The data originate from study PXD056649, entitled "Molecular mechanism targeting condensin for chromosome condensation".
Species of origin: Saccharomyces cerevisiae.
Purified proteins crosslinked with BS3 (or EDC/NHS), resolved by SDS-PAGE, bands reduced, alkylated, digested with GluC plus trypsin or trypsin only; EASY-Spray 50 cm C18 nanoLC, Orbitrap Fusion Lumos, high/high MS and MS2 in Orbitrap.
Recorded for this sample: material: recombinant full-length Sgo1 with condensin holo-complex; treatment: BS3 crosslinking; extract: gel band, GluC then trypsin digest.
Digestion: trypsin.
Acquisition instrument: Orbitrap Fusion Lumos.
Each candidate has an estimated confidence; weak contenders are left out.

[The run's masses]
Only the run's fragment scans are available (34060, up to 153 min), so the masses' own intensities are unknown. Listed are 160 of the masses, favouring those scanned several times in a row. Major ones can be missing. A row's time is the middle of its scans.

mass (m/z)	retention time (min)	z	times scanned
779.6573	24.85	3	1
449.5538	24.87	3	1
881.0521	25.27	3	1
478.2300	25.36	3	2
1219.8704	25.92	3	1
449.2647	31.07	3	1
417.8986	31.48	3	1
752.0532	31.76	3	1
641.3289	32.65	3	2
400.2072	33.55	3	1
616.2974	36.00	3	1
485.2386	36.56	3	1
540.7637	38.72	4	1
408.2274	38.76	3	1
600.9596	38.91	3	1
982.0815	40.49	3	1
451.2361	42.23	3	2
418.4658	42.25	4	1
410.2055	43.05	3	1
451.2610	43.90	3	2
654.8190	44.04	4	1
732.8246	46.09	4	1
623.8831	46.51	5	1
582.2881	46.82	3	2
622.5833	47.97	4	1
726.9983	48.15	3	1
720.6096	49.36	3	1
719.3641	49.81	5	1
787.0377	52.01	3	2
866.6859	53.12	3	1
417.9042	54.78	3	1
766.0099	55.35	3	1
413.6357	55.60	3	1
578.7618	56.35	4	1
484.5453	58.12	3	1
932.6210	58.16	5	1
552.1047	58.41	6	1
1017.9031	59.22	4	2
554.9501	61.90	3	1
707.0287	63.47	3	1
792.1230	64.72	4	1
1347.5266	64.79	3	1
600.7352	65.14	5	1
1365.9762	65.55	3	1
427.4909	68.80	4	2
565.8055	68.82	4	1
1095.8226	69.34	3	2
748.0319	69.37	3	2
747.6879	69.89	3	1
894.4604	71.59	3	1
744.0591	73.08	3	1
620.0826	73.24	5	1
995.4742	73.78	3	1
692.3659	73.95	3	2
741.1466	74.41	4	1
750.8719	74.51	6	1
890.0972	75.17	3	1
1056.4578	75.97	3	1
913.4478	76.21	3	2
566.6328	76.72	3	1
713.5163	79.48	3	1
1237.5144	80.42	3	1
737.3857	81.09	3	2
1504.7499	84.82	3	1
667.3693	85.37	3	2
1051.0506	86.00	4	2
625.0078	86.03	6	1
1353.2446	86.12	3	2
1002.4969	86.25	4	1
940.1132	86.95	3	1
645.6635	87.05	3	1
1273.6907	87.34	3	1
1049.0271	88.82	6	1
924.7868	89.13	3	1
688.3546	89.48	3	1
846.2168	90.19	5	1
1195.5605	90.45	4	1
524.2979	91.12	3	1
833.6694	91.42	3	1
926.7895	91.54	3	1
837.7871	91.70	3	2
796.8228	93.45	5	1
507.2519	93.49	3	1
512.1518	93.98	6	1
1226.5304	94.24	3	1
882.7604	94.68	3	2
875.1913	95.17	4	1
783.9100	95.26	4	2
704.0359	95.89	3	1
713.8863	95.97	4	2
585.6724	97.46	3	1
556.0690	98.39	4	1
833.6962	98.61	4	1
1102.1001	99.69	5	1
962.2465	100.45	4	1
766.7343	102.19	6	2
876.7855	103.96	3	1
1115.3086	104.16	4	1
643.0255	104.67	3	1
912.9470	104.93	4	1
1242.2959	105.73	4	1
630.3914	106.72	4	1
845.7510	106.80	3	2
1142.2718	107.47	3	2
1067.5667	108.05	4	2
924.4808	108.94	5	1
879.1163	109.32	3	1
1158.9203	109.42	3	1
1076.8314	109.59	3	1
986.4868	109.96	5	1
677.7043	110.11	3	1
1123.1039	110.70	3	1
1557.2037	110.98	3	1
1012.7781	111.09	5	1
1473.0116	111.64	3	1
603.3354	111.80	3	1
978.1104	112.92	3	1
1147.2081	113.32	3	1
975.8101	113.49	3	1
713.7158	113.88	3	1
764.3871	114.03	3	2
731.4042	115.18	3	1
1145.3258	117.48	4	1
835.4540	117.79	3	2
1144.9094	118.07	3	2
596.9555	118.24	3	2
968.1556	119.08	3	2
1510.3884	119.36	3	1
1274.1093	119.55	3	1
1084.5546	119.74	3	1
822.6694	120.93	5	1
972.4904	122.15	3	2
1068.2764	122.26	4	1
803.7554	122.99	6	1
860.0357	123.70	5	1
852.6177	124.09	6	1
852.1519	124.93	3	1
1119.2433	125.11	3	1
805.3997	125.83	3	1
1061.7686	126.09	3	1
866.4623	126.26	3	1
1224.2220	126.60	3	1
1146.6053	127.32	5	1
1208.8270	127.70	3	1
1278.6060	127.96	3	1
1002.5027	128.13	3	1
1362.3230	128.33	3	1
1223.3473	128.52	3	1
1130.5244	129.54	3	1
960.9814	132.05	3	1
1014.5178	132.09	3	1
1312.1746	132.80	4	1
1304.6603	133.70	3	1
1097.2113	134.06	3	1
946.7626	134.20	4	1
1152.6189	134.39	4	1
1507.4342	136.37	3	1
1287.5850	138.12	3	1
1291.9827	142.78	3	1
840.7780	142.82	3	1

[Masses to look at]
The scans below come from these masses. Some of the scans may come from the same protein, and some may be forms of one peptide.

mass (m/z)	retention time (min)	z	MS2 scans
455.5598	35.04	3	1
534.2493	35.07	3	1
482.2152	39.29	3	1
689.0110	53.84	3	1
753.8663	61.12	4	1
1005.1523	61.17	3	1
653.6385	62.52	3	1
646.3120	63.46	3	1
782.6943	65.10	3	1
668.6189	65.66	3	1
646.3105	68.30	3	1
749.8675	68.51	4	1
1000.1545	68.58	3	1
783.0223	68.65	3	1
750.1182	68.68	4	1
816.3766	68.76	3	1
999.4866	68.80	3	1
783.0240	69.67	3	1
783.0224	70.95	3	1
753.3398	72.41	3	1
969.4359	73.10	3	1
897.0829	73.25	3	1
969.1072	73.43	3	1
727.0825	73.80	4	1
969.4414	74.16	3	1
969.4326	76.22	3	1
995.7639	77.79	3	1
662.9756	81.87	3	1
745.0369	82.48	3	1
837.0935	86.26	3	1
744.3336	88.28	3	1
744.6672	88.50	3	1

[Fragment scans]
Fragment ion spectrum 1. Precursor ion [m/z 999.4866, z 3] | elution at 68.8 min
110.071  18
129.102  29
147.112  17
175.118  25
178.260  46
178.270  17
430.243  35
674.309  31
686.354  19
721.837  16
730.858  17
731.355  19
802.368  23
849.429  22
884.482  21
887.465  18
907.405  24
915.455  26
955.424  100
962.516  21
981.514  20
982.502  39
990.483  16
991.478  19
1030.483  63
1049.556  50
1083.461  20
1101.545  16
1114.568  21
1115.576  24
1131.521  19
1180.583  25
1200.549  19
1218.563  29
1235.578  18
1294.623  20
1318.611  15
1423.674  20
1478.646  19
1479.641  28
Assignments: 147.112 is y1, 849.429 is y8, 962.516 is y9, 1049.556 is y10, 1180.583 is y11, 1294.623 is y12, 1423.674 is y13, 674.309 is b6, 802.368 is b7, 915.455 is b8, 1030.483 is b9, 1131.521 is b10, 1218.563 is b11, 730.858 is b13++, 129.102 is y1-H2O, 1200.549 is b11-H2O, 721.837 is b13-H2O++, 731.355 is b13++ iso1
ID: TRSEAEQIDTSKNLENMSIQDTSTVAK
Match confidence: very high, 99%
Protein: Condensin complex subunit 3 (YCG1, Q06680)

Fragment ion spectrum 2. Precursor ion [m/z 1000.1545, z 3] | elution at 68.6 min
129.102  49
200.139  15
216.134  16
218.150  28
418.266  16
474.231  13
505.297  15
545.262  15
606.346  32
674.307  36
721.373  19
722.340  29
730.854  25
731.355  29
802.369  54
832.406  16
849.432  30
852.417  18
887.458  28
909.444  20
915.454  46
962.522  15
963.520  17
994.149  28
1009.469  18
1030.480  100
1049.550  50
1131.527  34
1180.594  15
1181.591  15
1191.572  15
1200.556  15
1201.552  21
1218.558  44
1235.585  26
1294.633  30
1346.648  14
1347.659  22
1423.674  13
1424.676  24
Assignments: 218.150 is y2, 418.266 is y4, 505.297 is y5, 606.346 is y6, 721.373 is y7, 849.432 is y8, 962.522 is y9, 1049.550 is y10, 1180.594 is y11, 1294.633 is y12, 1423.674 is y13, 474.231 is b4, 545.262 is b5, 674.307 is b6, 802.369 is b7, 915.454 is b8, 1030.480 is b9, 1131.527 is b10, 1218.558 is b11, 1346.648 is b12, 730.854 is b13++, 129.102 is y1-H2O, 200.139 is y2-H2O, 832.406 is y8-NH3, 1200.556 is b11-H2O, 722.340 is b13-NH3++, 1009.469 is b18-NH3++, 887.458 is a8, 216.134 is int(SK), 731.355 is b13++ iso1, 963.520 is y9 iso1, 1181.591 is y11 iso1, 1201.552 is b11-H2O iso1, 1347.659 is b12 iso1, 1424.676 is y13 iso1
ID: TRSEAEQIDTSKNLENMSIQDTSTVAK via the M+2 peak
Match confidence: high, 90%
Also possible: TRSEAEQIDTSKN[+0.9840]LENMSIQDTSTVAK via the M+1 peak - very low, 10%
Deamidation and a 13C precursor both add about 1 Da.
Protein: Condensin complex subunit 3 (YCG1, Q06680)

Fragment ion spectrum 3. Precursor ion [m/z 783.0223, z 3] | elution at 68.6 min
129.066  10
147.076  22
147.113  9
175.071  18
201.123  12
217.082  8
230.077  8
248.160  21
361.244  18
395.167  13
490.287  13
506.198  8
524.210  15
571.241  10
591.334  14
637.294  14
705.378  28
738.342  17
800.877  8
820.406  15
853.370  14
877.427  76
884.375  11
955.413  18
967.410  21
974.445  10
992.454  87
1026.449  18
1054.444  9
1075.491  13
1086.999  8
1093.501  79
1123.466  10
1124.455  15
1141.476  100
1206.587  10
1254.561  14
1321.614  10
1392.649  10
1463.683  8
Assignments: 147.113 is y1, 248.160 is y2, 361.244 is y3, 490.287 is y4, 591.334 is y5, 705.378 is y6, 820.406 is y7, 877.427 is y8, 992.454 is y9, 1093.501 is y10, 1206.587 is y11, 1321.614 is y12, 1392.649 is y13, 1463.683 is y14, 800.877 is y15++, 1086.999 is y20++, 175.071 is b2, 884.375 is b8, 955.413 is b9, 1026.449 is b10, 1141.476 is b11, 571.241 is b11++, 1254.561 is b12, 974.445 is y9-H2O, 1075.491 is y10-H2O, 1123.466 is b11-H2O, 1124.455 is b11-NH3, 147.076 is a2, 217.082 is int(DT), 230.077 is int(ND), 395.167 is int(HAAD)
ID: SSNDTIEHAADITDGN[+0.9840]NTELTK
Match confidence: high, 95%
Also possible: SSNDTIEHAADITDGNN[+0.9840]TELTK - very low, 5%
The peaks do not settle the modification site.
Protein: Condensin complex subunit 3 (YCG1, Q06680)

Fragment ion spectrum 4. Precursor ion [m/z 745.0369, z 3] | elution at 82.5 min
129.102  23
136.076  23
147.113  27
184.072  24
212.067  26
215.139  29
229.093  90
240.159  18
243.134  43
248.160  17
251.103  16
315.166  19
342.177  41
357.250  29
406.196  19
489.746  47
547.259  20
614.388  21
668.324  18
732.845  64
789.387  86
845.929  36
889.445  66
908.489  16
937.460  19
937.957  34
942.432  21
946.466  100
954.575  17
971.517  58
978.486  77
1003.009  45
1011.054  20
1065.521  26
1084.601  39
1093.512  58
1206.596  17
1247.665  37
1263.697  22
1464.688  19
Assignments: 147.113 is y1, 248.160 is y2, 978.486 is y8, 489.746 is y8++, 1093.512 is y9, 547.259 is y9++, 1206.596 is y10, 668.324 is y11++, 1464.688 is y12, 732.845 is y12++, 789.387 is y13++, 845.929 is y14++, 889.445 is y15++, 946.466 is y16++, 1003.009 is y17++, 229.093 is b2, 342.177 is b3, 129.102 is y1-H2O, 937.460 is y16-H2O++, 937.957 is y16-NH3++, 212.067 is b2-NH3, 215.139 is int(IE-CO), 243.134 is int(IE), 315.166 is int(LNS)
ID: NNLNSLIEEIN[+0.9840]ERSETQTK
Match confidence: very high, 99%
Protein: Condensin complex subunit 3 (YCG1, Q06680)

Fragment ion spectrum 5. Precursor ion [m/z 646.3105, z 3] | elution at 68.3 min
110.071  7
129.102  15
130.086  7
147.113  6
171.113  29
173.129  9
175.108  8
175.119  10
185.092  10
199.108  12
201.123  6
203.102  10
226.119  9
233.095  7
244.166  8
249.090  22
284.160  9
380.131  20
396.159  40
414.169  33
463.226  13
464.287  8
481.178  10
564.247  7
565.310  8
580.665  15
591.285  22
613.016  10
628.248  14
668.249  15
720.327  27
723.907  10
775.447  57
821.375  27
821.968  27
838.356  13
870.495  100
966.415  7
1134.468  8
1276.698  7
Assignments: 175.119 is y1, 463.226 is y4, 591.285 is y5, 720.327 is y6, 821.375 is y7, 203.102 is b2, 1134.468 is y10-NH3, 185.092 is b2-H2O, 284.160 is b3-H2O, 175.108 is a2
ID: TTVNISAVDNTTEQSNSR
Match confidence: high, 90%
Protein: Condensin complex subunit 3 (YCG1, Q06680)

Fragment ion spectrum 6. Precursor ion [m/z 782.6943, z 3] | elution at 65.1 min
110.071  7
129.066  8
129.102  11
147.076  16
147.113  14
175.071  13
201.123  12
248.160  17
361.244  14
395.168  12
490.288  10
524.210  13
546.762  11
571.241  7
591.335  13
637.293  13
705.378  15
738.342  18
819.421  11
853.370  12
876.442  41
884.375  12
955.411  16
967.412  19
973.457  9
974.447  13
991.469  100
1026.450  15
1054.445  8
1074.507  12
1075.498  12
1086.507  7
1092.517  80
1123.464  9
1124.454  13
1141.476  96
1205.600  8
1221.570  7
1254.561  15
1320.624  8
Against scan 3, the neutral mass is about 0.98 Da lighter. Shared peaks include that scan's b11++, b12, y1, y2, y3, y4, y5 and y6. Moved by the same mass: scan 3's y7 to 819.421, y8 to 876.442, y9 to 991.469, y10 to 1092.517, y11 to 1205.600.
Assignments: 147.113 is y1, 248.160 is y2, 361.244 is y3, 490.288 is y4, 591.335 is y5, 705.378 is y6, 819.421 is y7, 876.442 is y8, 991.469 is y9, 1092.517 is y10, 546.762 is y10++, 1205.600 is y11, 1320.624 is y12, 1086.507 is y20++, 175.071 is b2, 884.375 is b8, 955.411 is b9, 1026.450 is b10, 1141.476 is b11, 571.241 is b11++, 1254.561 is b12, 129.102 is y1-H2O, 973.457 is y9-H2O, 974.447 is y9-NH3, 1074.507 is y10-H2O, 1075.498 is y10-NH3, 1123.464 is b11-H2O, 1124.454 is b11-NH3, 147.076 is a2, 395.168 is int(HAAD), 110.071 is H immonium
ID: SSNDTIEHAADITDGNNTELTK
Match confidence: very high, 99%
Protein: Condensin complex subunit 3 (YCG1, Q06680)

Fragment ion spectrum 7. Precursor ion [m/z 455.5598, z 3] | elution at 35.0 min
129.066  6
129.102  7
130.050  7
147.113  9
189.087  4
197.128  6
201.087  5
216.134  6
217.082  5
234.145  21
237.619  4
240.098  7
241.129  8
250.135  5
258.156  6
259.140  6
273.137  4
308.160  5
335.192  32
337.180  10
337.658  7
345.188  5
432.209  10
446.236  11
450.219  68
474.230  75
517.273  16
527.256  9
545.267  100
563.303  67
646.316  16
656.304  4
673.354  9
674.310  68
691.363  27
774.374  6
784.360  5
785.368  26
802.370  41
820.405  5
Relative to scan 1, this peptide measures about 1631.78 Da lighter. Shared peaks include that scan's b6, b7 and y1.
Assignments: 147.113 is y1, 234.145 is y2, 335.192 is y3, 450.219 is y4, 563.303 is y5, 691.363 is y6, 820.405 is y7, 258.156 is b2, 345.188 is b3, 474.230 is b4, 237.619 is b4++, 545.267 is b5, 273.137 is b5++, 674.310 is b6, 337.658 is b6++, 802.370 is b7, 129.102 is y1-H2O, 216.134 is y2-H2O, 432.209 is y4-H2O, 673.354 is y6-H2O, 337.180 is y6-H2O++, 241.129 is b2-NH3, 527.256 is b5-H2O, 656.304 is b6-H2O, 784.360 is b7-H2O, 446.236 is a4, 517.273 is a5, 646.316 is a6, 774.374 is a7, 189.087 is int(TS), 201.087 is int(EA), 217.082 is int(SE)
ID: TRSEAEQIDTSK
Match confidence: very high, 99%
Protein: Condensin complex subunit 3 (YCG1, Q06680)

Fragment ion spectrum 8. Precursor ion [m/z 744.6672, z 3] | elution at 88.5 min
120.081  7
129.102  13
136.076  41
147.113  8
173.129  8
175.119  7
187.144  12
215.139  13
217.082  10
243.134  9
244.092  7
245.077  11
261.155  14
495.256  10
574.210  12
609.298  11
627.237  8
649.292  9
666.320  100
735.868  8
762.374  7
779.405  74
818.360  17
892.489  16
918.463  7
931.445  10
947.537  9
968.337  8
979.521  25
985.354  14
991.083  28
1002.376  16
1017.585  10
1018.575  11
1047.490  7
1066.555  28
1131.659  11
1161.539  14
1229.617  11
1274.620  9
Assignments: 147.113 is y1, 261.155 is y2, 495.256 is y4, 609.298 is y5, 666.320 is y6, 779.405 is y7, 892.489 is y8, 979.521 is y9, 1066.555 is y10, 1229.617 is y11, 245.077 is b2, 574.210 is b5, 1002.376 is b9, 129.102 is y1-H2O, 649.292 is y6-NH3, 762.374 is y7-NH3, 627.237 is b6-H2O, 985.354 is b9-NH3, 217.082 is a2, 244.092 is int(EN), 120.081 is F immonium, 136.076 is Y immonium
ID: DENNTANDQYSSILGNSFNK via the M+1 peak
Match confidence: very high, 99%
Protein: Condensin complex subunit 3 (YCG1, Q06680)

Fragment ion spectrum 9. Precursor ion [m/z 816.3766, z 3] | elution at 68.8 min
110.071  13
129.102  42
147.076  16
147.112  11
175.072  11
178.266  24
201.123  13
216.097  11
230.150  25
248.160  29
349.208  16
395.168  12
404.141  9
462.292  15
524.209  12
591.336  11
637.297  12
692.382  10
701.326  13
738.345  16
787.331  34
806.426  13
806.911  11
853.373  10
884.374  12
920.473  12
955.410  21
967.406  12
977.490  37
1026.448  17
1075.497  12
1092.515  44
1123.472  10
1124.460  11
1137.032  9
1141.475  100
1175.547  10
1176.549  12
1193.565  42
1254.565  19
Against scan 6, this peptide measures about 101.05 Da heavier. The peaks in common include that scan's b2, b8, b9, b10, b11 and b12. Moved by the same mass: that scan's y1 to 248.160 (y2 here), y2 to 349.208 (y3 here), y3 to 462.292 (y4 here), y4 to 591.336 (y5 here), y5 to 692.382 (y6 here).
Assignments: 248.160 is y2, 349.208 is y3, 462.292 is y4, 591.336 is y5, 692.382 is y6, 806.426 is y7, 920.473 is y8, 977.490 is y9, 1092.515 is y10, 1193.565 is y11, 1137.032 is y21++, 175.072 is b2, 404.141 is b4, 884.374 is b8, 955.410 is b9, 1026.448 is b10, 1141.475 is b11, 1254.565 is b12, 230.150 is y2-H2O, 1075.497 is y10-NH3, 1175.547 is y11-H2O, 1176.549 is y11-NH3, 738.345 is y14-NH3++, 1123.472 is b11-H2O, 147.076 is a2, 216.097 is int(NT), 395.168 is int(HAAD), 110.071 is H immonium
ID: SSNDTIEHAADITDGNNTELTKT
Match confidence: very high, 99%
Protein: Condensin complex subunit 3 (YCG1, Q06680)

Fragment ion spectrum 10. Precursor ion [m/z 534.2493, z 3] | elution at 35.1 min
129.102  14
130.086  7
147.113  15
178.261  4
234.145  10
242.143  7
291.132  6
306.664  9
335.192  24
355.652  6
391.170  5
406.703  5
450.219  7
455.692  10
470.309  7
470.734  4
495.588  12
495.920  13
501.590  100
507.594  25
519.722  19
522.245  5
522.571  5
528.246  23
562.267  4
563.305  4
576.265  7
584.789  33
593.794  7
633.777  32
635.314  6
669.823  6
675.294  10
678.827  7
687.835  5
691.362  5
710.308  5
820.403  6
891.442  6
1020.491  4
Against scan 7, this peptide measures about 236.07 Da heavier. The peaks in common include that scan's y1, y2, y3, y4, y5, y6 and y7. Moved by the same mass, divided by the ion's charge: that scan's b4++ to 355.652 (b5++ here), b5++ to 391.170 (b6++ here), b6++ to 455.692 (b7++ here).
Assignments: 147.113 is y1, 234.145 is y2, 335.192 is y3, 450.219 is y4, 563.305 is y5, 691.362 is y6, 820.403 is y7, 891.442 is y8, 1020.491 is y9, 291.132 is b4++, 355.652 is b5++, 391.170 is b6++, 455.692 is b7++, 519.722 is b8++, 576.265 is b9++, 633.777 is b10++, 129.102 is y1-H2O, 130.086 is y1-NH3, 242.143 is b4-H3PO4++, 306.664 is b5-H3PO4++, 406.703 is b7-H3PO4++, 470.734 is b8-H3PO4++, 584.789 is b10-H3PO4++, 635.314 is b11-H3PO4++, 675.294 is b11-H2O++, 678.827 is b12-H3PO4++, 501.590 is prec-H3PO4+++, 528.246 is prec-H2O+++
ID: RTRS[+79.9663]EAEQIDTSK
Match confidence: moderate, 75%
Also possible: RT[+79.9663]RSEAEQIDTSK - very low, 25%
The peaks do not settle the modification site.
Protein: Condensin complex subunit 3 (YCG1, Q06680)

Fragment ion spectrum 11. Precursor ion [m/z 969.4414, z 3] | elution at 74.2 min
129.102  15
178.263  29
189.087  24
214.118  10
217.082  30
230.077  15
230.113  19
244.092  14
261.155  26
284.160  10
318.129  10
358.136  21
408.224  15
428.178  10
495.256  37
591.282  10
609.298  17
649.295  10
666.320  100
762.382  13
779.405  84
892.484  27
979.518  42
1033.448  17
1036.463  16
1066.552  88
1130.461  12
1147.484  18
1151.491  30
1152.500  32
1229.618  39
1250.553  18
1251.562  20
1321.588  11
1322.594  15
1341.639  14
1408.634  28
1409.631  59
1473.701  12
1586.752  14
Assignments: 261.155 is y2, 408.224 is y3, 495.256 is y4, 609.298 is y5, 666.320 is y6, 779.405 is y7, 892.484 is y8, 979.518 is y9, 1066.552 is y10, 1229.618 is y11, 1586.752 is y14, 1409.631 is y25++, 217.082 is b2, 318.129 is b3, 1033.448 is b9, 1147.484 is b10, 129.102 is y1-H2O, 591.282 is y5-H2O, 649.295 is y6-NH3, 762.382 is y7-NH3, 428.178 is b4-H2O, 1130.461 is b10-NH3, 189.087 is a2, 230.077 is int(ND), 230.113 is int(TQ), 244.092 is int(EN), 358.136 is int(ENN)
ID: SETQTKDENNTANDQYSSILGNSFNK via the M+1 peak
Match confidence: very high, 99%
Protein: Condensin complex subunit 3 (YCG1, Q06680)

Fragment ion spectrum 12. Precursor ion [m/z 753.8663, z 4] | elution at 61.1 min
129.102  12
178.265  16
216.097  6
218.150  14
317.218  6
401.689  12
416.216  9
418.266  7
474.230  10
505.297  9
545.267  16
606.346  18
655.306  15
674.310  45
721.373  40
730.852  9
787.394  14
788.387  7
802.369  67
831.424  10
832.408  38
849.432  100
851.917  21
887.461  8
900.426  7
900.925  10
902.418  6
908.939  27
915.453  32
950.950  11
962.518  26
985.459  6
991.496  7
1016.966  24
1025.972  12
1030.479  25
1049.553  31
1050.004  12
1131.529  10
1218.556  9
Against scan 1, the neutral mass is about 16.00 Da heavier. Recurring here: scan 1's b8, b9, b10, b11, b13++, y8, y9 and y10.
Assignments: 218.150 is y2, 317.218 is y3, 418.266 is y4, 505.297 is y5, 606.346 is y6, 721.373 is y7, 849.432 is y8, 962.518 is y9, 1049.553 is y10, 474.230 is b4, 545.267 is b5, 674.310 is b6, 802.369 is b7, 401.689 is b7++, 915.453 is b8, 1030.479 is b9, 1131.529 is b10, 1218.556 is b11, 730.852 is b13++, 787.394 is b14++, 851.917 is b15++, 908.939 is b16++, 655.306 is b17+++, 1025.972 is b18++, 129.102 is y1-H2O, 831.424 is y8-H2O, 832.408 is y8-NH3, 416.216 is y8-H2O++, 900.426 is b16-NH3++, 1016.966 is b18-H2O++, 887.461 is a8, 900.925 is b16-NH3++ iso1
ID: TRSEAEQIDTSKNLENM[+15.9949]SIQDTSTVAK
Match confidence: very high, 99%
Protein: Condensin complex subunit 3 (YCG1, Q06680)

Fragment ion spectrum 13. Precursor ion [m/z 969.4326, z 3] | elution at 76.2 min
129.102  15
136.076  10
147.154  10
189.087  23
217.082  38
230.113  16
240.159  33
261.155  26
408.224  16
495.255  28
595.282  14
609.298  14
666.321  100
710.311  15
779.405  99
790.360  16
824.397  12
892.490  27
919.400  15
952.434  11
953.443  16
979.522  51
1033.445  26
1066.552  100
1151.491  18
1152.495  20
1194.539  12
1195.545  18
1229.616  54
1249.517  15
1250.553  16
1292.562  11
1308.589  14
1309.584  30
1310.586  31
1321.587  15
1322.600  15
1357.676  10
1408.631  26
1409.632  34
Assignments: 261.155 is y2, 408.224 is y3, 495.255 is y4, 609.298 is y5, 666.321 is y6, 779.405 is y7, 892.490 is y8, 979.522 is y9, 1066.552 is y10, 1229.616 is y11, 1357.676 is y12, 217.082 is b2, 790.360 is b7, 919.400 is b8, 1033.445 is b9, 1249.517 is b11, 129.102 is y1-H2O, 189.087 is a2, 230.113 is int(TQ), 136.076 is Y immonium
ID: SETQTKDENN[+0.9840]TANDQYSSILGNSFNK
Match confidence: high, 85%
Also possible: SETQTKDENNTAN[+0.9840]DQYSSILGNSFNK - very low, 5%; SETQTKDEN[+0.9840]NTANDQYSSILGNSFNK - very low, 5%
The peaks do not settle the modification site.
Protein: Condensin complex subunit 3 (YCG1, Q06680)

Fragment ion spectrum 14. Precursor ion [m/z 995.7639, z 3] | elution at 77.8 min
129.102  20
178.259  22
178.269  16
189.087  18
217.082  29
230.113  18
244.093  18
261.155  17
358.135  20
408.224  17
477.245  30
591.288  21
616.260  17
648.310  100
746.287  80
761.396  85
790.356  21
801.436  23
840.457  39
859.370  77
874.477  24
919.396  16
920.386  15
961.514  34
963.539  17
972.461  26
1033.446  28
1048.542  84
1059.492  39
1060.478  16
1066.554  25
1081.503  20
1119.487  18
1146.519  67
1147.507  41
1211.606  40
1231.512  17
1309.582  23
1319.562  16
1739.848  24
Compared with scan 13, the neutral mass is about 78.99 Da heavier. The peaks in common include that scan's b2, b7, b8, b9, y2 and y3.
Assignments: 261.155 is y2, 408.224 is y3, 746.287 is y6, 859.370 is y7, 972.461 is y8, 1059.492 is y9, 1146.519 is y10, 1309.582 is y11, 217.082 is b2, 790.356 is b7, 919.396 is b8, 1033.446 is b9, 1319.562 is b12, 920.386 is b16++, 129.102 is y1-H2O, 477.245 is y4-H3PO4, 591.288 is y5-H3PO4, 648.310 is y6-H3PO4, 761.396 is y7-H3PO4, 874.477 is y8-H3PO4, 961.514 is y9-H3PO4, 1048.542 is y10-H3PO4, 1211.606 is y11-H3PO4, 1231.512 is b11-NH3, 616.260 is b11-NH3++, 189.087 is a2, 230.113 is int(TQ), 244.093 is int(EN), 358.135 is int(ENN)
ID: SETQTKDENNTANDQYSSILGNS[+79.9663]FNK
Match confidence: very high, 98%
Protein: Condensin complex subunit 3 (YCG1, Q06680)

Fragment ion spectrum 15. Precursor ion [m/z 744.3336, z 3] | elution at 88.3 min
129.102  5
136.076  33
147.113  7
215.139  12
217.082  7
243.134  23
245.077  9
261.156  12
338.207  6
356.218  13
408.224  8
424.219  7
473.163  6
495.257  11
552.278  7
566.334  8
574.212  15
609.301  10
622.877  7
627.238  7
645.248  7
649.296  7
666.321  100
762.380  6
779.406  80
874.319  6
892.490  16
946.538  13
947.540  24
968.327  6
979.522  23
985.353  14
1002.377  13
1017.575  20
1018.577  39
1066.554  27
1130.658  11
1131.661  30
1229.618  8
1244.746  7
Against scan 13, this peptide measures about 675.30 Da lighter. The peaks in common include scan 13's y4, y5, y6, y7, y8, y9, y10 and y11. Shifted by that mass: scan 13's b11 to 574.212 (b5 here).
Assignments: 147.113 is y1, 261.156 is y2, 408.224 is y3, 495.257 is y4, 609.301 is y5, 666.321 is y6, 779.406 is y7, 892.490 is y8, 979.522 is y9, 1066.554 is y10, 1229.618 is y11, 245.077 is b2, 473.163 is b4, 574.212 is b5, 645.248 is b6, 874.319 is b8, 1002.377 is b9, 129.102 is y1-H2O, 649.296 is y6-NH3, 762.380 is y7-NH3, 627.238 is b6-H2O, 985.353 is b9-NH3, 217.082 is a2, 136.076 is Y immonium
ID: DENNTANDQYSSILGNSFNK
Match confidence: very high, 99%
Protein: Condensin complex subunit 3 (YCG1, Q06680)

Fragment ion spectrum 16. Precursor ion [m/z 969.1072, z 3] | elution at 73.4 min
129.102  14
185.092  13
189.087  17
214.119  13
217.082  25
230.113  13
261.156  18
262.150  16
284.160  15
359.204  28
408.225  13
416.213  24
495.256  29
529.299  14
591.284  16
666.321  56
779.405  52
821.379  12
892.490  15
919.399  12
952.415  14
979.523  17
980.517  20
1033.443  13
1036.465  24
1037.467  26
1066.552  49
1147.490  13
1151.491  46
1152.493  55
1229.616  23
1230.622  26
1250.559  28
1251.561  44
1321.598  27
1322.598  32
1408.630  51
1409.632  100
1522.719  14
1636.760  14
Compared with scan 13, the neutral mass is about 0.98 Da lighter. The peaks in common include that scan's y3, y4, y6, y7, y8, y9, y10 and y11.
Assignments: 261.156 is y2, 408.225 is y3, 495.256 is y4, 666.321 is y6, 779.405 is y7, 892.490 is y8, 979.523 is y9, 1066.552 is y10, 1229.616 is y11, 1409.632 is y25++, 217.082 is b2, 919.399 is b8, 1033.443 is b9, 1147.490 is b10, 129.102 is y1-H2O, 591.284 is y5-H2O, 189.087 is a2, 230.113 is int(TQ), 1230.622 is y11 iso1
ID: SETQTKDENNTANDQYSSILGNSFNK
Match confidence: very high, 99%
Protein: Condensin complex subunit 3 (YCG1, Q06680)

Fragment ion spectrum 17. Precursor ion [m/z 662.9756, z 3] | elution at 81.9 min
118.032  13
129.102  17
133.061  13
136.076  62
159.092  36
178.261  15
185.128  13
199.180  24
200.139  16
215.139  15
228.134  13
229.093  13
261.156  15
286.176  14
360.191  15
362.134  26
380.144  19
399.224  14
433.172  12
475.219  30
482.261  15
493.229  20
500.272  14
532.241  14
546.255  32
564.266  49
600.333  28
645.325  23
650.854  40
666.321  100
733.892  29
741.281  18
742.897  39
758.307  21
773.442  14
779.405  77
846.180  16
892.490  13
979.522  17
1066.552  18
Compared with scan 15, the neutral mass is about 244.07 Da lighter. Shared peaks include scan 15's y2, y6, y7, y8, y9 and y10. Shifted by that mass: that scan's b4 to 229.093 (b2 here), b9 to 758.307 (b7 here).
Assignments: 261.156 is y2, 666.321 is y6, 779.405 is y7, 892.490 is y8, 979.522 is y9, 1066.552 is y10, 229.093 is b2, 758.307 is b7, 129.102 is y1-H2O, 741.281 is b7-NH3, 136.076 is Y immonium
ID: NNTANDQYSSILGNSFNK
Match confidence: high, 90%
Protein: Condensin complex subunit 3 (YCG1, Q06680)

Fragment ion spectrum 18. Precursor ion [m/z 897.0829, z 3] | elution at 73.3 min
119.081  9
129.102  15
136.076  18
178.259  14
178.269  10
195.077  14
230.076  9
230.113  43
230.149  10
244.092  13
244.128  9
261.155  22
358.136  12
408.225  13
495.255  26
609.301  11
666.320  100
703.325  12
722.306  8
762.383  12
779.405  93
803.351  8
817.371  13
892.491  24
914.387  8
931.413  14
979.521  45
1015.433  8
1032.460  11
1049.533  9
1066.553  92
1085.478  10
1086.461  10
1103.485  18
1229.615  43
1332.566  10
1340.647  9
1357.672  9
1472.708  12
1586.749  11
Compared with scan 16, this peptide measures about 216.07 Da lighter. Recurring here: scan 16's y3, y4, y6, y7, y8, y9, y10 and y11. Moved by the same mass: scan 16's b8 to 703.325 (b6 here), b9 to 817.371 (b7 here), b10 to 931.413 (b8 here).
Assignments: 261.155 is y2, 408.225 is y3, 495.255 is y4, 609.301 is y5, 666.320 is y6, 779.405 is y7, 892.491 is y8, 979.521 is y9, 1066.553 is y10, 1229.615 is y11, 1357.672 is y12, 1472.708 is y13, 1586.749 is y14, 230.113 is b2, 703.325 is b6, 817.371 is b7, 931.413 is b8, 1032.460 is b9, 1332.566 is b12, 129.102 is y1-H2O, 244.128 is y2-NH3, 762.383 is y7-NH3, 1049.533 is y10-NH3, 1340.647 is y12-NH3, 914.387 is b8-NH3, 1015.433 is b9-NH3, 1085.478 is b10-H2O, 1086.461 is b10-NH3, 722.306 is b13-NH3++, 803.351 is b14-H2O++, 230.076 is int(ND), 230.149 is int(TK), 244.092 is int(EN), 358.136 is int(ENN), 136.076 is Y immonium
ID: TQTKDENNTANDQYSSILGNSFNK
Match confidence: very high, 99%
Protein: Condensin complex subunit 3 (YCG1, Q06680)

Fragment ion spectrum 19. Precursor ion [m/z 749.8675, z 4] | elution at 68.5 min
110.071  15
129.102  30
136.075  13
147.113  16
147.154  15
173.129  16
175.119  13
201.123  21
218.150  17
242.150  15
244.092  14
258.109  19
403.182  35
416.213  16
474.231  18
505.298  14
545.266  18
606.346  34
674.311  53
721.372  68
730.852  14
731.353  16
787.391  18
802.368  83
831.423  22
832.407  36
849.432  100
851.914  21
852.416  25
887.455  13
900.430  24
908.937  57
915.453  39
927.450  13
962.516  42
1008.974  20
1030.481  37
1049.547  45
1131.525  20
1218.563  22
The same neutral mass as scan 1, in a different charge state and at about the same time. Shared peaks include scan 1's b9, b10, b11, b13++, y1, y8, y9 and y10.
Assignments: 147.113 is y1, 218.150 is y2, 505.298 is y5, 606.346 is y6, 721.372 is y7, 849.432 is y8, 962.516 is y9, 1049.547 is y10, 474.231 is b4, 545.266 is b5, 674.311 is b6, 802.368 is b7, 915.453 is b8, 1030.481 is b9, 1131.525 is b10, 1218.563 is b11, 730.852 is b13++, 787.391 is b14++, 851.914 is b15++, 908.937 is b16++, 129.102 is y1-H2O, 201.123 is y2-NH3, 831.423 is y8-H2O, 832.407 is y8-NH3, 416.213 is y8-H2O++, 900.430 is b16-NH3++, 1008.974 is b18-H2O++, 887.455 is a8, 242.150 is int(QI), 244.092 is int(EN), 258.109 is int(EQ), 731.353 is b13++ iso1, 852.416 is b15++ iso1
ID: TRSEAEQIDTSKNLENMSIQDTSTVAK
Match confidence: very high, 99%
Protein: Condensin complex subunit 3 (YCG1, Q06680)

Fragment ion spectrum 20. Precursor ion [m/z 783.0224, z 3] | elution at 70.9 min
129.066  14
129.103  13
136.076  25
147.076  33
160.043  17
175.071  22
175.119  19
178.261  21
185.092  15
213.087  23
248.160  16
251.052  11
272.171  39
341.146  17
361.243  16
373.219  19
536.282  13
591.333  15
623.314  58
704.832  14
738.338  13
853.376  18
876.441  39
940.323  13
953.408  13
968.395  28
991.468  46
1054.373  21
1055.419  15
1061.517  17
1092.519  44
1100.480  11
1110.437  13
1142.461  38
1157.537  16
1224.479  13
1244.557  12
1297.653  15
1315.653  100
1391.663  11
Same precursor as scan 3, but 2 min later. A modification may sit on another residue here, which would move the fragments between the two sites. Recurring here: that scan's b2, y2, y3 and y5.
Assignments: 248.160 is y2, 361.243 is y3, 591.333 is y5, 876.441 is y8, 991.468 is y9, 1092.519 is y10, 1391.663 is y13, 175.071 is b2, 1142.461 is b11, 129.103 is y1-H2O, 147.076 is a2
ID: SSN[+0.9840]DTIEHAADITDGNNTELTK
Match confidence: moderate, 80%
Protein: Condensin complex subunit 3 (YCG1, Q06680), if the peptide is right

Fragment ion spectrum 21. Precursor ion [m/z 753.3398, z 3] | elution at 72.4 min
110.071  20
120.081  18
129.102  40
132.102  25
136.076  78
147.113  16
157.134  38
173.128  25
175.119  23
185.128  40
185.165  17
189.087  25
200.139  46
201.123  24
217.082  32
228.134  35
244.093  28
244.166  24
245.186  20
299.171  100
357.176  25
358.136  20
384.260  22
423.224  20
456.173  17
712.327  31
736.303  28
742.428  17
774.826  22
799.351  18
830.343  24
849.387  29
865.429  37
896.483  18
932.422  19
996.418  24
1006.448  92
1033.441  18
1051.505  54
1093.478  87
Compared with scan 16, the neutral mass is about 647.30 Da lighter. The peaks in common include scan 16's b2 and b9. Shifted by that mass: that scan's y7 to 132.102 (y1 here), y8 to 245.186 (y2 here).
Assignments: 132.102 is y1, 245.186 is y2, 217.082 is b2, 1033.441 is b9, 774.826 is b14++, 830.343 is b15-NH3++, 189.087 is a2, 136.076 is Y immonium
ID: SETQTKDENNTANDQYSSIL
Match confidence: high, 85%
Protein: Condensin complex subunit 3 (YCG1, Q06680)

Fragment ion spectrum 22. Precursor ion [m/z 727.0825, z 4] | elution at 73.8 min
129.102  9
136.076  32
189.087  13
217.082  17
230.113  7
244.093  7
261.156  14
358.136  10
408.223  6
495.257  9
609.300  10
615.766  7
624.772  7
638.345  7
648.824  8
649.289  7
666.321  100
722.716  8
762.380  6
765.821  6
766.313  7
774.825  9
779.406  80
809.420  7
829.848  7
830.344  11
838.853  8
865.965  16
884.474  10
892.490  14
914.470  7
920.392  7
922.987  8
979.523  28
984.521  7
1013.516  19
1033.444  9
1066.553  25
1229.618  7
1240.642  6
Same neutral mass as scan 16, in a different charge state and at about the same time. Recurring here: that scan's y3, y4, y6, y7, y8, y9, y10 and y11.
Assignments: 261.156 is y2, 408.223 is y3, 495.257 is y4, 609.300 is y5, 666.321 is y6, 779.406 is y7, 892.490 is y8, 979.523 is y9, 1066.553 is y10, 1229.618 is y11, 217.082 is b2, 1033.444 is b9, 624.772 is b11++, 774.825 is b14++, 838.853 is b15++, 920.392 is b16++, 129.102 is y1-H2O, 649.289 is y6-NH3, 762.380 is y7-NH3, 615.766 is b11-H2O++, 765.821 is b14-H2O++, 766.313 is b14-NH3++, 829.848 is b15-H2O++, 830.344 is b15-NH3++, 189.087 is a2, 230.113 is int(TQ), 244.093 is int(EN), 358.136 is int(ENN), 136.076 is Y immonium
ID: SETQTKDENNTANDQYSSILGNSFNK
Match confidence: very high, 99%
Protein: Condensin complex subunit 3 (YCG1, Q06680)

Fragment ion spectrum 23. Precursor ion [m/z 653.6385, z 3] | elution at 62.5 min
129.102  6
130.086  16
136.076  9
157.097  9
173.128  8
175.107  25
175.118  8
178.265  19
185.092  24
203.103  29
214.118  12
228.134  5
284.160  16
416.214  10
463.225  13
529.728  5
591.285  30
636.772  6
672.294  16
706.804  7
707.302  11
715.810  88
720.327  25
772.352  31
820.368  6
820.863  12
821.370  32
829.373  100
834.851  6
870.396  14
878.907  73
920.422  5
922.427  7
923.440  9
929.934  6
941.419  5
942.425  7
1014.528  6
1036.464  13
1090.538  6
Against scan 5, this peptide measures about 21.98 Da heavier. Shared peaks include scan 5's b2, y1, y4, y5, y6 and y7.
Assignments: 175.118 is y1, 463.225 is y4, 591.285 is y5, 720.327 is y6, 821.370 is y7, 922.427 is y8, 1036.464 is y9, 636.772 is y11++, 672.294 is y12++, 715.810 is y13++, 772.352 is y14++, 829.373 is y15++, 878.907 is y16++, 203.103 is b2, 416.214 is b4, 923.440 is b9, 706.804 is y13-H2O++, 707.302 is y13-NH3++, 820.368 is y15-H2O++, 820.863 is y15-NH3++, 870.396 is y16-NH3++, 920.422 is y17-H2O++, 185.092 is b2-H2O, 284.160 is b3-H2O, 175.107 is a2, 214.118 is int(VN), 228.134 is int(NI)
ID: TTVNISAVDNTTEQSNSR with a sodium ion in place of a proton (+21.982 Da); the site is not settled
Match confidence: high, 90%
Protein: Condensin complex subunit 3 (YCG1, Q06680)

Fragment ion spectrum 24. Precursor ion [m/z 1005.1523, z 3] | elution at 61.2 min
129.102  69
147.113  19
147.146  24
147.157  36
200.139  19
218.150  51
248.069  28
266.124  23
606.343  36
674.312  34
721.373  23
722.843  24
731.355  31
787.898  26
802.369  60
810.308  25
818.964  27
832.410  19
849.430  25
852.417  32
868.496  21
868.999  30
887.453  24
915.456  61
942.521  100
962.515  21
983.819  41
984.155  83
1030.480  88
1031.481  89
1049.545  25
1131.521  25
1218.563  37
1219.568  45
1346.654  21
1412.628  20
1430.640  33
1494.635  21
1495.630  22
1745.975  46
Against scan 12, the neutral mass is about 1.00 Da heavier. Shared peaks include scan 12's b10, b11, y2, y6, y7, y8, y9 and y10. Moved by the same mass, divided by the ion's charge: scan 12's b15++ to 852.417.
Assignments: 147.113 is y1, 218.150 is y2, 606.343 is y6, 721.373 is y7, 849.430 is y8, 962.515 is y9, 1049.545 is y10, 674.312 is b6, 802.369 is b7, 915.456 is b8, 1030.480 is b9, 1131.521 is b10, 1218.563 is b11, 1346.654 is b12, 852.417 is b15++, 129.102 is y1-H2O, 200.139 is y2-H2O, 832.410 is y8-NH3, 887.453 is a8, 983.819 is prec-CH4SO+++, 984.155 is prec-CH4SO+++ iso1, 1031.481 is b9 iso1, 1219.568 is b11 iso1
ID: TRSEAEQIDTSKN[+0.9840]LENM[+15.9949]SIQDTSTVAK
Match confidence: moderate, 70%
Also possible: TRSEAEQIDTSKNLENM[+15.9949]SIQDTSTVAK via the M+1 peak - very low, 20%
Protein: Condensin complex subunit 3 (YCG1, Q06680)

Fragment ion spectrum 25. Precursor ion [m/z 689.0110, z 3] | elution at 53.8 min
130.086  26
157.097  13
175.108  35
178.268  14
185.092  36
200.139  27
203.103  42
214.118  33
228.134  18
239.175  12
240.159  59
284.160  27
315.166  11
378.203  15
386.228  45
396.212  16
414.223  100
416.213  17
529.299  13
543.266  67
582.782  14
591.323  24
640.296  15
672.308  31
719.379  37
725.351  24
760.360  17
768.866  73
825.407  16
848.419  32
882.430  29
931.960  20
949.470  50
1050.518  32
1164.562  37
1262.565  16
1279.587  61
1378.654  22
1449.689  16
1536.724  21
Compared with scan 5, the neutral mass is about 128.10 Da heavier. The peaks in common include that scan's b2. Shifted by that mass: that scan's y4 to 591.323 (y5 here), y5 to 719.379 (y6 here), y6 to 848.419 (y7 here), y7 to 949.470 (y8 here).
Assignments: 591.323 is y5, 719.379 is y6, 848.419 is y7, 949.470 is y8, 1050.518 is y9, 1164.562 is y10, 582.782 is y10++, 1279.587 is y11, 640.296 is y11++, 1378.654 is y12, 1449.689 is y13, 725.351 is y13++, 1536.724 is y14, 768.866 is y14++, 825.407 is y15++, 882.430 is y16++, 931.960 is y17++, 203.103 is b2, 416.213 is b4, 529.299 is b5, 130.086 is y1-NH3, 1262.565 is y11-NH3, 760.360 is y14-NH3++, 185.092 is b2-H2O, 284.160 is b3-H2O, 175.108 is a2, 200.139 is int(NI-CO), 214.118 is int(VN), 228.134 is int(NI), 315.166 is int(TVN)
ID: TTVNISAVDNTTEQSNSRK
Match confidence: very high, 99%
Protein: Condensin complex subunit 3 (YCG1, Q06680)

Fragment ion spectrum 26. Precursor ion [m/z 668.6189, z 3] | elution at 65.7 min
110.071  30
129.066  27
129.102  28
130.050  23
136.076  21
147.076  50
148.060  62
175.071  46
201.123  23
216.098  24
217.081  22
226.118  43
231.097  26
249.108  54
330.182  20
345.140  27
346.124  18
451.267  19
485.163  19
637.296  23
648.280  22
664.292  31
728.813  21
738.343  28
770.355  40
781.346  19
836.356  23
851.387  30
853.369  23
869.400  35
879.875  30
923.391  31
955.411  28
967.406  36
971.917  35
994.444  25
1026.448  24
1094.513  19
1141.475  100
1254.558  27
Against scan 6, this peptide measures about 342.23 Da lighter. Recurring here: that scan's b2, b9, b10, b11 and b12. Shifted by that mass: that scan's y4 to 148.060 (y1 here), y5 to 249.108 (y2 here).
Assignments: 148.060 is y1, 249.108 is y2, 175.071 is b2, 955.411 is b9, 1026.448 is b10, 1141.475 is b11, 1254.558 is b12, 130.050 is y1-H2O, 231.097 is y2-H2O, 345.140 is y3-H2O, 346.124 is y3-NH3, 147.076 is a2, 216.098 is int(NT), 217.081 is int(DT), 110.071 is H immonium
ID: SSNDTIEHAADITDGNNTE
Match confidence: high, 90%
Protein: Condensin complex subunit 3 (YCG1, Q06680)

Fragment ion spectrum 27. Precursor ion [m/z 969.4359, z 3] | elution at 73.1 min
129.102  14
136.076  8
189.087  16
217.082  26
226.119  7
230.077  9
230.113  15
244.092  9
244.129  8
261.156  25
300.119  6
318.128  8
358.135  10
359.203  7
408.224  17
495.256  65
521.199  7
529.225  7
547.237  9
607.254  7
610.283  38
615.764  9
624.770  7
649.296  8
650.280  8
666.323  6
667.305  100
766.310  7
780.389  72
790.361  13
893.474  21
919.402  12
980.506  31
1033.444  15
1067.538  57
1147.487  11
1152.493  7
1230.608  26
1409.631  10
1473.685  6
Same precursor as scan 13, but 3 min earlier. A modification may sit on another residue here, which would move the fragments between the two sites. Recurring here: scan 13's b2, b7, b8, b9, y2, y3 and y4.
Assignments: 261.156 is y2, 408.224 is y3, 495.256 is y4, 610.283 is y5, 667.305 is y6, 780.389 is y7, 893.474 is y8, 980.506 is y9, 1067.538 is y10, 1230.608 is y11, 1473.685 is y13, 217.082 is b2, 318.128 is b3, 547.237 is b5, 790.361 is b7, 919.402 is b8, 1033.444 is b9, 1147.487 is b10, 624.770 is b11++, 129.102 is y1-H2O, 244.129 is y2-NH3, 649.296 is y6-H2O, 650.280 is y6-NH3, 300.119 is b3-H2O, 529.225 is b5-H2O, 615.764 is b11-H2O++, 766.310 is b14-NH3++, 189.087 is a2, 230.077 is int(ND), 230.113 is int(TQ), 244.092 is int(EN), 358.135 is int(ENN), 521.199 is int(NDQY), 136.076 is Y immonium
ID: SETQTKDENNTANDQYSSILGN[+0.9840]SFNK
Match confidence: very high, 98%
Protein: Condensin complex subunit 3 (YCG1, Q06680)

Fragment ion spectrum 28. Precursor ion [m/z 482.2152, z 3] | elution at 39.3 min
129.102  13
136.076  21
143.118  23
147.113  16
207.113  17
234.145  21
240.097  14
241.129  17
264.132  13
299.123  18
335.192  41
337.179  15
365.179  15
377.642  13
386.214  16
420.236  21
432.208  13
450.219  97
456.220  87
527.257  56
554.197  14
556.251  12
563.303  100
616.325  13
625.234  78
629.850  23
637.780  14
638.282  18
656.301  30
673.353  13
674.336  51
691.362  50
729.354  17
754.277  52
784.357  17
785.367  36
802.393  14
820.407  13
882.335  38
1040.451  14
Against scan 7, this peptide measures about 79.97 Da heavier. Shared peaks include that scan's y1, y2, y3, y4, y5, y6 and y7. Shifted by that mass, divided by the ion's charge: scan 7's b4 to 554.197, b5 to 625.234, b6 to 754.277, b6++ to 377.642, b7 to 882.335.
Assignments: 147.113 is y1, 234.145 is y2, 335.192 is y3, 450.219 is y4, 563.303 is y5, 691.362 is y6, 820.407 is y7, 554.197 is b4, 625.234 is b5, 754.277 is b6, 377.642 is b6++, 882.335 is b7, 129.102 is y1-H2O, 432.208 is y4-H2O, 673.353 is y6-H2O, 674.336 is y6-NH3, 337.179 is y6-H2O++, 802.393 is y7-H2O, 241.129 is b2-NH3, 456.220 is b4-H3PO4, 527.257 is b5-H3PO4, 264.132 is b5-H3PO4++, 656.301 is b6-H3PO4, 784.357 is b7-H3PO4
ID: TRS[+79.9663]EAEQIDTSK
Match confidence: moderate, 80%
Also possible: T[+79.9663]RSEAEQIDTSK - very low, 15%
The peaks do not settle the modification site.
Protein: Condensin complex subunit 3 (YCG1, Q06680)

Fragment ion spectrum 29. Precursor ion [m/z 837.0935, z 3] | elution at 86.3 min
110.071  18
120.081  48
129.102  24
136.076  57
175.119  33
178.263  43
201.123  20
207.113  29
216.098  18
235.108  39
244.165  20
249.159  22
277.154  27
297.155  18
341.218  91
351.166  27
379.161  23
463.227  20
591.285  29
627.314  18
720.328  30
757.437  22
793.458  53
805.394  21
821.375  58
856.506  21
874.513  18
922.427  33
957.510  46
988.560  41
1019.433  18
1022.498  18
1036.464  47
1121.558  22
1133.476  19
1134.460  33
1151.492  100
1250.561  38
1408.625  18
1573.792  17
Against scan 5, the neutral mass is about 572.35 Da heavier. Recurring here: scan 5's y1, y4, y5, y6 and y7.
Assignments: 175.119 is y1, 463.227 is y4, 591.285 is y5, 720.328 is y6, 821.375 is y7, 922.427 is y8, 1036.464 is y9, 1151.492 is y10, 1250.561 is y11, 1408.625 is y13, 1019.433 is y9-NH3, 1133.476 is y10-H2O, 1134.460 is y10-NH3
ID: TELTKTTVNISAVDNTTEQSNSR
Match confidence: high, 90%
Protein: Condensin complex subunit 3 (YCG1, Q06680)

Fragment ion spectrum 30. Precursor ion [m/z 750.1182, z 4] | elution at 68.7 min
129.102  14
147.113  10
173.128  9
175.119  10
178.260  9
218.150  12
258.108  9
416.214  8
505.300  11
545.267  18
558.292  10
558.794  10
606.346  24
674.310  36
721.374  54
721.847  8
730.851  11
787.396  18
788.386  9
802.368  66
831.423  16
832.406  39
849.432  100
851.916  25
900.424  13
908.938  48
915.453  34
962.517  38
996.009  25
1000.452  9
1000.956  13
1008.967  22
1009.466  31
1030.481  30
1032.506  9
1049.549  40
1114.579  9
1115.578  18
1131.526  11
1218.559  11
Assignments: 147.113 is y1, 218.150 is y2, 505.300 is y5, 606.346 is y6, 721.374 is y7, 849.432 is y8, 962.517 is y9, 1049.549 is y10, 545.267 is b5, 674.310 is b6, 802.368 is b7, 915.453 is b8, 1030.481 is b9, 1131.526 is b10, 1218.559 is b11, 730.851 is b13++, 787.396 is b14++, 851.916 is b15++, 908.938 is b16++, 129.102 is y1-H2O, 831.423 is y8-H2O, 832.406 is y8-NH3, 416.214 is y8-H2O++, 721.847 is b13-H2O++, 900.424 is b16-NH3++, 1008.967 is b18-H2O++, 1009.466 is b18-NH3++, 258.108 is int(EQ)
ID: TRSEAEQIDTSKNLENMSIQDTSTVAK via the M+1 peak
Match confidence: very high, 99%
Protein: Condensin complex subunit 3 (YCG1, Q06680)

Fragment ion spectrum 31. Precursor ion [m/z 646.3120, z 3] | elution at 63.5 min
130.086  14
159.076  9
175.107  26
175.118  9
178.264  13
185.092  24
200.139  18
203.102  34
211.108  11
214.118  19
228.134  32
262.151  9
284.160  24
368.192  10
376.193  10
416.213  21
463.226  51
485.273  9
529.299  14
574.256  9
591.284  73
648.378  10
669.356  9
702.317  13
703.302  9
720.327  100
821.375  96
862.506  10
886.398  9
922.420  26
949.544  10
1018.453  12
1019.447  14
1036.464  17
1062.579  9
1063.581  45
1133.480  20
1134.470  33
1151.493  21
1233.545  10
Same precursor as scan 5, but 5 min earlier. The peaks in common include that scan's b2, y1, y4, y5, y6 and y7.
Assignments: 175.118 is y1, 262.151 is y2, 376.193 is y3, 463.226 is y4, 591.284 is y5, 720.327 is y6, 821.375 is y7, 922.420 is y8, 1036.464 is y9, 1151.493 is y10, 203.102 is b2, 416.213 is b4, 529.299 is b5, 574.256 is y5-NH3, 702.317 is y6-H2O, 703.302 is y6-NH3, 1018.453 is y9-H2O, 1019.447 is y9-NH3, 1133.480 is y10-H2O, 1134.470 is y10-NH3, 185.092 is b2-H2O, 284.160 is b3-H2O, 669.356 is b7-H2O, 175.107 is a2, 159.076 is int(SA), 200.139 is int(NI-CO), 214.118 is int(VN), 228.134 is int(NI)
ID: TTVNISAVDNTTEQSNSR
Match confidence: very high, 99%
Protein: Condensin complex subunit 3 (YCG1, Q06680)

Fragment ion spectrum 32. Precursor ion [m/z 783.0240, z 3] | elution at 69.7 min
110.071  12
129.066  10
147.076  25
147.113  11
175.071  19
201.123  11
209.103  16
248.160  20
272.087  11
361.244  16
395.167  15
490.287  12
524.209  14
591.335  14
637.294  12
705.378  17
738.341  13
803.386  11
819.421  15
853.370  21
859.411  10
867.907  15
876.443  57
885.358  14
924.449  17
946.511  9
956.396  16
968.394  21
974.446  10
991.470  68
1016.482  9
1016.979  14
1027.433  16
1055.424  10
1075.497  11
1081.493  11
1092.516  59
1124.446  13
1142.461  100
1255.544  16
Same precursor as scan 3. A modification may sit on another residue here, which would move the fragments between the two sites. Shared peaks include scan 3's b2, y1, y2, y3, y4, y5 and y6.
Assignments: 147.113 is y1, 248.160 is y2, 361.244 is y3, 490.287 is y4, 591.335 is y5, 705.378 is y6, 819.421 is y7, 876.443 is y8, 991.470 is y9, 1092.516 is y10, 175.071 is b2, 885.358 is b8, 956.396 is b9, 1027.433 is b10, 1142.461 is b11, 1255.544 is b12, 859.411 is y8-NH3, 974.446 is y9-NH3, 1075.497 is y10-NH3, 272.087 is b3-H2O, 1124.446 is b11-H2O, 147.076 is a2, 209.103 is int(HA), 395.167 is int(HAAD), 110.071 is H immonium
ID: SSN[+0.9840]DTIEHAADITDGNNTELTK
Match confidence: high, 95%
Protein: Condensin complex subunit 3 (YCG1, Q06680)

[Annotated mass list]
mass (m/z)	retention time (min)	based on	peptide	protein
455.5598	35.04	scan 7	TRSEAEQIDTSK	YCG1
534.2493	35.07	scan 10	RTRS[+79.9663]EAEQIDTSK (site uncertain)	YCG1
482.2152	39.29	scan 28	TRS[+79.9663]EAEQIDTSK (site uncertain)	YCG1
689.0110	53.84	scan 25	TTVNISAVDNTTEQSNSRK	YCG1
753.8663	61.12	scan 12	TRSEAEQIDTSKNLENM[+15.9949]SIQDTSTVAK	YCG1
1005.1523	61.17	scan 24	TRSEAEQIDTSKN[+0.9840]LENM[+15.9949]SIQDTSTVAK (modification uncertain)	YCG1
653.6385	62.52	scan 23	TTVNISAVDNTTEQSNSR and a sodium ion in place of a proton (+21.982 Da), position not fixed by the fragments	YCG1
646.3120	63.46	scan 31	TTVNISAVDNTTEQSNSR	YCG1
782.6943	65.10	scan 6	SSNDTIEHAADITDGNNTELTK	YCG1
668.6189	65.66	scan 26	SSNDTIEHAADITDGNNTE	YCG1
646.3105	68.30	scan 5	TTVNISAVDNTTEQSNSR	YCG1
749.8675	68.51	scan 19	TRSEAEQIDTSKNLENMSIQDTSTVAK	YCG1
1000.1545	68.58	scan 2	TRSEAEQIDTSKNLENMSIQDTSTVAK via the M+2 peak	YCG1
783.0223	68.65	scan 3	SSNDTIEHAADITDGN[+0.9840]NTELTK (site uncertain)	YCG1
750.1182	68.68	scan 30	TRSEAEQIDTSKNLENMSIQDTSTVAK via the M+1 peak	YCG1
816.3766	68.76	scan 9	SSNDTIEHAADITDGNNTELTKT	YCG1
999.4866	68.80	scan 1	TRSEAEQIDTSKNLENMSIQDTSTVAK	YCG1
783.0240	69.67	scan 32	SSN[+0.9840]DTIEHAADITDGNNTELTK	YCG1
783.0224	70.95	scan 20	SSN[+0.9840]DTIEHAADITDGNNTELTK (uncertain)	YCG1, if the peptide is right
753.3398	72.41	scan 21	SETQTKDENNTANDQYSSIL	YCG1
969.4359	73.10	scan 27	SETQTKDENNTANDQYSSILGN[+0.9840]SFNK	YCG1
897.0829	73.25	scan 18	TQTKDENNTANDQYSSILGNSFNK	YCG1
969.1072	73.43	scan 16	SETQTKDENNTANDQYSSILGNSFNK	YCG1
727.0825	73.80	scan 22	SETQTKDENNTANDQYSSILGNSFNK	YCG1
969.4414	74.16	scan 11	SETQTKDENNTANDQYSSILGNSFNK via the M+1 peak	YCG1
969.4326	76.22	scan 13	SETQTKDENN[+0.9840]TANDQYSSILGNSFNK (site uncertain)	YCG1
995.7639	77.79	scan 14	SETQTKDENNTANDQYSSILGNS[+79.9663]FNK	YCG1
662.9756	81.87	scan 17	NNTANDQYSSILGNSFNK	YCG1
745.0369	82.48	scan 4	NNLNSLIEEIN[+0.9840]ERSETQTK	YCG1
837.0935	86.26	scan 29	TELTKTTVNISAVDNTTEQSNSR	YCG1
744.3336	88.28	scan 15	DENNTANDQYSSILGNSFNK	YCG1
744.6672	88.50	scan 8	DENNTANDQYSSILGNSFNK via the M+1 peak	YCG1

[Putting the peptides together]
- Scans 1, 2, 3, 4, 5, 6, 7, 8, 9, 10, 11, 12, 13, 14, 15, 16, 17, 18, 19, 21, 22, 23, 24, 25, 26, 27, 28, 29, 30, 31 and 32: 15 peptides of Condensin complex subunit 3 (YCG1, Q06680). These scans cover residues 898-1005 of its 1035 residues. Scan 20 may belong here too.